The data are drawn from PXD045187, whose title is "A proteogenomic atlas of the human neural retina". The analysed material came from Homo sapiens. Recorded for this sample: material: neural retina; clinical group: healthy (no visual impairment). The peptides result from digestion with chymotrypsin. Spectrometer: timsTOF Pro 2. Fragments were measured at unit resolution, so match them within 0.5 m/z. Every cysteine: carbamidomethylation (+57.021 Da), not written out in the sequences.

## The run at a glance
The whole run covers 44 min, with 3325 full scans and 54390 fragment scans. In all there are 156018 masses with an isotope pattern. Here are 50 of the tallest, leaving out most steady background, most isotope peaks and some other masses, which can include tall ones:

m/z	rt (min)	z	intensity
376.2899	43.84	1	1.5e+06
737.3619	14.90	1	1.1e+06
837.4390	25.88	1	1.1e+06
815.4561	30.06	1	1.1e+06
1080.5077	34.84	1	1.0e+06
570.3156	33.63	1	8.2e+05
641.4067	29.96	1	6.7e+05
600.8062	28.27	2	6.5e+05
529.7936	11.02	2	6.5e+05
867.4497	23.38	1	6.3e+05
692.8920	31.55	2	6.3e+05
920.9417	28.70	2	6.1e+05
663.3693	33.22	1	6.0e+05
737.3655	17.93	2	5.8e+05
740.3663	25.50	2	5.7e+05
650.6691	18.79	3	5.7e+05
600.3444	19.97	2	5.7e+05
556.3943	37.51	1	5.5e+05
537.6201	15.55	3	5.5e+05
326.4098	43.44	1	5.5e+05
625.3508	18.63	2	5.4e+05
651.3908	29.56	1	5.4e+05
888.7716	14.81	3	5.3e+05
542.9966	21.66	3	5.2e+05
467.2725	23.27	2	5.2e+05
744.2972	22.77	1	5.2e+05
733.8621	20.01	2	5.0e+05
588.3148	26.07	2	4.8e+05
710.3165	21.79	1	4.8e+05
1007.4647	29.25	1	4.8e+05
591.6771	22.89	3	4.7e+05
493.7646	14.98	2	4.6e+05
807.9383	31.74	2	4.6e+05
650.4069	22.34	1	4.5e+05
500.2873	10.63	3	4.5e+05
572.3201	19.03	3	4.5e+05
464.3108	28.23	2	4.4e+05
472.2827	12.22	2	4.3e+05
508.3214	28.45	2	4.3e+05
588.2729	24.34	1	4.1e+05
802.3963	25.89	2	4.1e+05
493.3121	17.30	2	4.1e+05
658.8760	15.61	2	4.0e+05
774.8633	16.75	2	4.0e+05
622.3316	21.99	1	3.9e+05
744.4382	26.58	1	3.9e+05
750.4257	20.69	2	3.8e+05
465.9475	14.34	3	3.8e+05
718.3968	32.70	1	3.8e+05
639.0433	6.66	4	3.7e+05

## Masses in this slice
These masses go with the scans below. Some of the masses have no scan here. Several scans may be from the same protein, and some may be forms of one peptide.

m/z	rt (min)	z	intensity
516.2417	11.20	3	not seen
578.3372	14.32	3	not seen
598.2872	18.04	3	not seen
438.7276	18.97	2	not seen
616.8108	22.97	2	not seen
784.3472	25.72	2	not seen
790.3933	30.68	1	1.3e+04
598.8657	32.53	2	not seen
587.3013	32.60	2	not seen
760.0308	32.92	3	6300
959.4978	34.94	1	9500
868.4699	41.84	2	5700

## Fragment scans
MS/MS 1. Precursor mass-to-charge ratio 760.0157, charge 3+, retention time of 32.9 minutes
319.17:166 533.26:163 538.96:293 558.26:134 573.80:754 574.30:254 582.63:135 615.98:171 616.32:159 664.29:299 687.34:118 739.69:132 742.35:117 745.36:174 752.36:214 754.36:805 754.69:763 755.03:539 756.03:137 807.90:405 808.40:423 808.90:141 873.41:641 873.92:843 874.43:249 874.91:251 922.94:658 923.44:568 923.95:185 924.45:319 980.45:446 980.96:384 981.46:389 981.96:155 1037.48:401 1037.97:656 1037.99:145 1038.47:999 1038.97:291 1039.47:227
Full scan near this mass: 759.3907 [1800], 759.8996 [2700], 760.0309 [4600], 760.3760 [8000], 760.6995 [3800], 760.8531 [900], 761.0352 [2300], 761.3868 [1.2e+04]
Sequence: no peptide assigned

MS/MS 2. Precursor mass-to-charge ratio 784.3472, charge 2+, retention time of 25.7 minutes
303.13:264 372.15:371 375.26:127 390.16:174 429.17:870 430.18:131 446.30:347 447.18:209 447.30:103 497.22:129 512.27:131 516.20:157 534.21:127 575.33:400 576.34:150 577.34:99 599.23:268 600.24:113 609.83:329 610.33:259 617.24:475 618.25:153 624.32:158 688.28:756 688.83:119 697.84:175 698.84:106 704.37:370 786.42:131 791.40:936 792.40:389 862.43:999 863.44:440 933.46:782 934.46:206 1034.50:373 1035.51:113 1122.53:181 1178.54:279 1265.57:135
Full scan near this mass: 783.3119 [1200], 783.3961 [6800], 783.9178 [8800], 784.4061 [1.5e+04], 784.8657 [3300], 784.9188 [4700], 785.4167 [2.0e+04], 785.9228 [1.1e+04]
Sequence: [Acetyl]-MESGSTAASEEARSL
Confidence: high
Source protein: cAMP-dependent protein kinase type I-alpha regulatory subunit (PRKAR1A, P10644)
Peak labels: b2 303.13, b3-H2O 372.15, y3 375.26, b3 390.16, b4-H2O 429.17, b4-H2O+i 430.18, y4 446.30, b4 447.18, b5-H2O 516.20, b5 534.21, y5 575.33, y5+i 576.34, b6-H2O 617.24, b6-H2O+i 618.25, y13-H2O^2 624.32, b7-H2O 688.28, y14-H2O^2 688.83, y14^2 697.84, y6 704.37, y7 791.40, y7+i 792.40, y8 862.43, y8+i 863.44, y9 933.46, y9+i 934.46, y10 1034.50, y10+i 1035.51, b11 1122.53, y12 1178.54, y13 1265.57

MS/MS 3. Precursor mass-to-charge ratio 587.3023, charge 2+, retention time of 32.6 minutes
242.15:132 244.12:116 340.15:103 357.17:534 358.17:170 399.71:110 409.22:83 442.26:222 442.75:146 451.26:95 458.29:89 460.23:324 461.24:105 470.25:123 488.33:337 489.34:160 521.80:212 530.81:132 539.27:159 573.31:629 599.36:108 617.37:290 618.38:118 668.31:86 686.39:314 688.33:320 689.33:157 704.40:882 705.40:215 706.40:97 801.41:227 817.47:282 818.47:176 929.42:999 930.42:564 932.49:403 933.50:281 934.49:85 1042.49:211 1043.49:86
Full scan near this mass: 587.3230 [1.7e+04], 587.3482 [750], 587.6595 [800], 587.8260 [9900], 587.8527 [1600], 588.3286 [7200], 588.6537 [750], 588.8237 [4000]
Sequence: [Acetyl]-AQDLSEKDLL
Confidence: high
Source protein: Guanine nucleotide-binding protein G(I)/G(S)/G(O) subunit gamma-T2 (GNGT2, O14610)
Peak labels: b2 242.15, b3-NH3 340.15, b3 357.17, b3+i 358.17, y7^2 409.22, a4 442.26, b4 470.25, y4 488.33, b9^2 or y9-H2O^2 521.80, y9^2 530.81, b5-H2O 539.27, y5-H2O 599.36, y5 617.37, y5+i 618.38, b6-H2O 668.31, b6 686.39, y6 704.40, y6+i 705.40, y7 817.47, y7+i 818.47, b8 929.42, b8+i 930.42, y8 932.49, y8+i 933.50, b9 1042.49, b9+i 1043.49

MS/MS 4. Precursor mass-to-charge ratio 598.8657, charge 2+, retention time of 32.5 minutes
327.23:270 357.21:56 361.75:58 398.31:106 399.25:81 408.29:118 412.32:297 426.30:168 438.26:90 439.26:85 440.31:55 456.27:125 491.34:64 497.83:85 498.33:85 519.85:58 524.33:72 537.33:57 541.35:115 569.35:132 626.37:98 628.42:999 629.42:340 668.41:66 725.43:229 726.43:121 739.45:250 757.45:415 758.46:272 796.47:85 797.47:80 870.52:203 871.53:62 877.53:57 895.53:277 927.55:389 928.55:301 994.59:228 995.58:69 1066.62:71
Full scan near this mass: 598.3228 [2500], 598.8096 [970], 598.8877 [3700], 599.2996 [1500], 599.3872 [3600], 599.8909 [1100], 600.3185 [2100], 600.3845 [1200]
Sequence: GLVGLEPTKVAL
Confidence: high
Source protein: SPRY domain-containing protein 4 (SPRYD4, Q8WW59)
Peak labels: b4 327.23, a5 or y4-H2O 412.32, b5 440.31, b10^2 497.83, a6 541.35, b6 569.35, y6 628.42, y6+i 629.42, y7-H2O or a8 739.45, y7 757.45, y8 870.52, y8+i 871.53, b9-H2O 877.53, b9 895.53, y9 927.55, b10 994.59, b10+i 995.58

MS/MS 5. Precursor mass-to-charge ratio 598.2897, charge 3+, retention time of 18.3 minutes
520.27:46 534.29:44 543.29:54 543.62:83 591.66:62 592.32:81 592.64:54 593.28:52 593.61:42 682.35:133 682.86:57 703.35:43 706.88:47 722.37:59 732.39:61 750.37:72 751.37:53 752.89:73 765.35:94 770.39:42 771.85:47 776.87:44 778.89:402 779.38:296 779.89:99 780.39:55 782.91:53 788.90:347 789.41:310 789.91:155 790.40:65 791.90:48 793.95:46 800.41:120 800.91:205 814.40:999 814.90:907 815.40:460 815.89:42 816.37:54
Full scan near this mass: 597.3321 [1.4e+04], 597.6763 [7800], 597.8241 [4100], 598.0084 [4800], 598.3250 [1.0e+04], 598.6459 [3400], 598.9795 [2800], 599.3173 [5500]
Sequence: SENVDRGAGSIREAGGAF
Confidence: fairly high
Source protein: ATPase inhibitor, mitochondrial (ATP5IF1, Q9UII2)
Peak labels: b11^2 or b17^3 543.62, precursor-H2O^3 592.32, y14^2 682.35, b16^2 778.89, y16^2 788.90, b17^2 814.40

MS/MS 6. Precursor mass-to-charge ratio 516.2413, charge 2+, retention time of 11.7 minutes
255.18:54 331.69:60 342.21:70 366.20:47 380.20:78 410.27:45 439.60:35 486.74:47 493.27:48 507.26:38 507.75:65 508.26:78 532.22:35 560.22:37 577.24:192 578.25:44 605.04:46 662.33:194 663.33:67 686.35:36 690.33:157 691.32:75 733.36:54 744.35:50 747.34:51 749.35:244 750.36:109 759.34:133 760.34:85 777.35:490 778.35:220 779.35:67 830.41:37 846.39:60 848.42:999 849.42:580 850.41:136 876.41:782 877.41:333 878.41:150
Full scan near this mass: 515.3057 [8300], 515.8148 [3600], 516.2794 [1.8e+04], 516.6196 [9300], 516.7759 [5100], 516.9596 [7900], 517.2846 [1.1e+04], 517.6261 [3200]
Sequence: MRECISVH
Confidence: high
Source protein: Tubulin alpha-4A chain (TUBA4A, P68366) (or a close relative)
Peak labels: y2 255.18, y3 342.21, precursor-H2O^2 507.26, b4-NH3 560.22, b4 577.24, b4+i 578.25, a5 662.33, b5 690.33, b5+i 691.32, y6 744.35, a6 749.35, b6-H2O 759.34, b6 777.35, b6+i 778.35, a7 848.42, b7 876.41, b7+i 877.41

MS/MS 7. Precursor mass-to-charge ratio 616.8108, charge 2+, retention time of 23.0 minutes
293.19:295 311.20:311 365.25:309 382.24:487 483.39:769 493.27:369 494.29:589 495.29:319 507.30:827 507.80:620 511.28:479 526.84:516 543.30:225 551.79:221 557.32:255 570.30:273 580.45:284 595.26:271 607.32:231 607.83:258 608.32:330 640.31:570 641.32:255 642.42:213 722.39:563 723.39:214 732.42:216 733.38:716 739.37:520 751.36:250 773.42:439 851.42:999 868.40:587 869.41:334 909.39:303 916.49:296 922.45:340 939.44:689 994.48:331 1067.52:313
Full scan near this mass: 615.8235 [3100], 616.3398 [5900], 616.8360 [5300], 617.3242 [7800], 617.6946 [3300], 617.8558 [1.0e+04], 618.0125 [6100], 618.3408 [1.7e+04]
Sequence: [Gln->pyro-Glu]-QKAAEEVEAKF
Confidence: high
Source protein: MICOS complex subunit MIC19 (CHCHD3, Q9NX63)
Peak labels: b3-H2O 293.19, b3 311.20, y3 365.25, b4 382.24, b5-H2O 493.27, y4 494.29, b5 511.28, precursor-H2O^2 607.83, b6 640.31, b6+i 641.32, y6 722.39, y6+i 723.39, b7 739.37, y7 851.42, b8 868.40, b8+i 869.41, y8 922.45, b9 939.44, b10 1067.52

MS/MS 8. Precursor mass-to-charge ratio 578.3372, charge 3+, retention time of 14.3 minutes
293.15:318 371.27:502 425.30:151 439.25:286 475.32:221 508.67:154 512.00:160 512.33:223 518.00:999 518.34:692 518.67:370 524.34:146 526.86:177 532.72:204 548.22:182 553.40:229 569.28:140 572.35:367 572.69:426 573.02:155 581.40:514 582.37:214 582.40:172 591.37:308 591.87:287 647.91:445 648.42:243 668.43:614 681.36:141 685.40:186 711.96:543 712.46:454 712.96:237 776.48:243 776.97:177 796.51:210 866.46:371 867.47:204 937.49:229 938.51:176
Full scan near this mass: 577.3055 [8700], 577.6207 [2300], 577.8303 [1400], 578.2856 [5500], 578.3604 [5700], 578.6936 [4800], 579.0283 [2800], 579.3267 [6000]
Sequence: TRIPISKAGKEIKEY
Confidence: high
Source protein: Guanine nucleotide-binding protein G(I)/G(S)/G(O) subunit gamma-T2 (GNGT2, O14610)
Peak labels: b3 371.27, y3 439.25, b13^3 475.32, b14^3 or b10-H2O^2 518.00, y9-H2O^2 524.34, b10^2 526.86, a5 553.40, precursor-H2O^3 572.69, b5 581.40, b5+i 582.37, b11^2 591.37, b12^2 647.91, b6 668.43, y5 681.36, b13^2 711.96, b14^2 776.48, b7 796.51, y7 866.46, y8 937.49, y8+i 938.51

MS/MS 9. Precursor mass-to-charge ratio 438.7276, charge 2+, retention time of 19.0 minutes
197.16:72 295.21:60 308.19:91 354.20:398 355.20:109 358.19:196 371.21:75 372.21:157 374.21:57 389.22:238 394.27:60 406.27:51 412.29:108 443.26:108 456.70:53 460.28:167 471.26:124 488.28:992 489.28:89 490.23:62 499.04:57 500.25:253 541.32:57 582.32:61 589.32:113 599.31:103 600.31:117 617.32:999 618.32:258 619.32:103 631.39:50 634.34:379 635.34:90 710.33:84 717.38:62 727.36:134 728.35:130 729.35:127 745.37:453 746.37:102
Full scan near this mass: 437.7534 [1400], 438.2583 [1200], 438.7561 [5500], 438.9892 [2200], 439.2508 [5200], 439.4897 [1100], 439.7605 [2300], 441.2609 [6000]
Sequence: IQM[Oxidation]VEQL
Confidence: fairly high
Competing matches: M[Oxidation]QLVEQL - very low
Different peptides fit this precursor.
Peak labels for the leading candidate: b3-NH3 or y3-NH3 372.21, b3 or y3 389.22, a4 460.28, b4-NH3 or y4-NH3 471.26, y4 488.28, y4+i 489.28, a5 589.32, b5-H2O 599.31, b5-NH3 600.31, b5 617.32, y5 635.34, a6 717.38, b6-H2O 727.36, b6 745.37

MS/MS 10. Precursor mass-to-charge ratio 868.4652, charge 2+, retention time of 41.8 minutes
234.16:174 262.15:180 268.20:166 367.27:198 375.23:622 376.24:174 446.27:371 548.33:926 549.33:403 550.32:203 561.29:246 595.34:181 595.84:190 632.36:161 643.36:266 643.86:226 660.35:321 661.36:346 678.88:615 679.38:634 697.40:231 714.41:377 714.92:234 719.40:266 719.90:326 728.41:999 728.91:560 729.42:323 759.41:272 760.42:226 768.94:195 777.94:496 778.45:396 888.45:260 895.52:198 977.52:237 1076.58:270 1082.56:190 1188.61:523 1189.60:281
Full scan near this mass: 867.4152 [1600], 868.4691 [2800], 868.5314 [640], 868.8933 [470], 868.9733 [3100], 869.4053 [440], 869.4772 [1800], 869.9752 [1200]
Sequence: NFIADVVEKTAPAVVY
Confidence: high
Source protein: Serine protease HTRA2, mitochondrial (HTRA2, O43464)
Peak labels: a2 234.16, b2 262.15, b3 375.23, b3+i 376.24, b4 446.27, y5 548.33, y5+i 549.33, b5 561.29, a6 632.36, b6-NH3 643.36, b6 660.35, b13^2 678.88, b14^2 728.41, b7 759.41, b15^2 777.94, b8 888.45, y9 977.52, y10 1076.58, b11 1188.61, b11+i 1189.60

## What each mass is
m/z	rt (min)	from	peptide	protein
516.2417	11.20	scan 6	MRECISVH	TUBA4A (or a close relative)
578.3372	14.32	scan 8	TRIPISKAGKEIKEY	GNGT2
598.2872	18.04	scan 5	SENVDRGAGSIREAGGAF	ATP5IF1
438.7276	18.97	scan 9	IQM[Oxidation]VEQL	-
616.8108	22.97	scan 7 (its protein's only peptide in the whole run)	[Gln->pyro-Glu]-QKAAEEVEAKF	CHCHD3 (rests on one peptide)
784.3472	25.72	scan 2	[Acetyl]-MESGSTAASEEARSL	PRKAR1A
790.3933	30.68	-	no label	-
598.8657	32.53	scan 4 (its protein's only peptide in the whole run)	GLVGLEPTKVAL	SPRYD4 (rests on one peptide)
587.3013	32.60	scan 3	[Acetyl]-AQDLSEKDLL	GNGT2
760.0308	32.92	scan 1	no label	-
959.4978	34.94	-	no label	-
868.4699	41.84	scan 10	NFIADVVEKTAPAVVY	HTRA2

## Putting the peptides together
- Scans 3 and 8: 2 peptides of Guanine nucleotide-binding protein G(I)/G(S)/G(O) subunit gamma-T2 (GNGT2, O14610). These scans cover residues 2-11 and 25-39 of its 69 residues.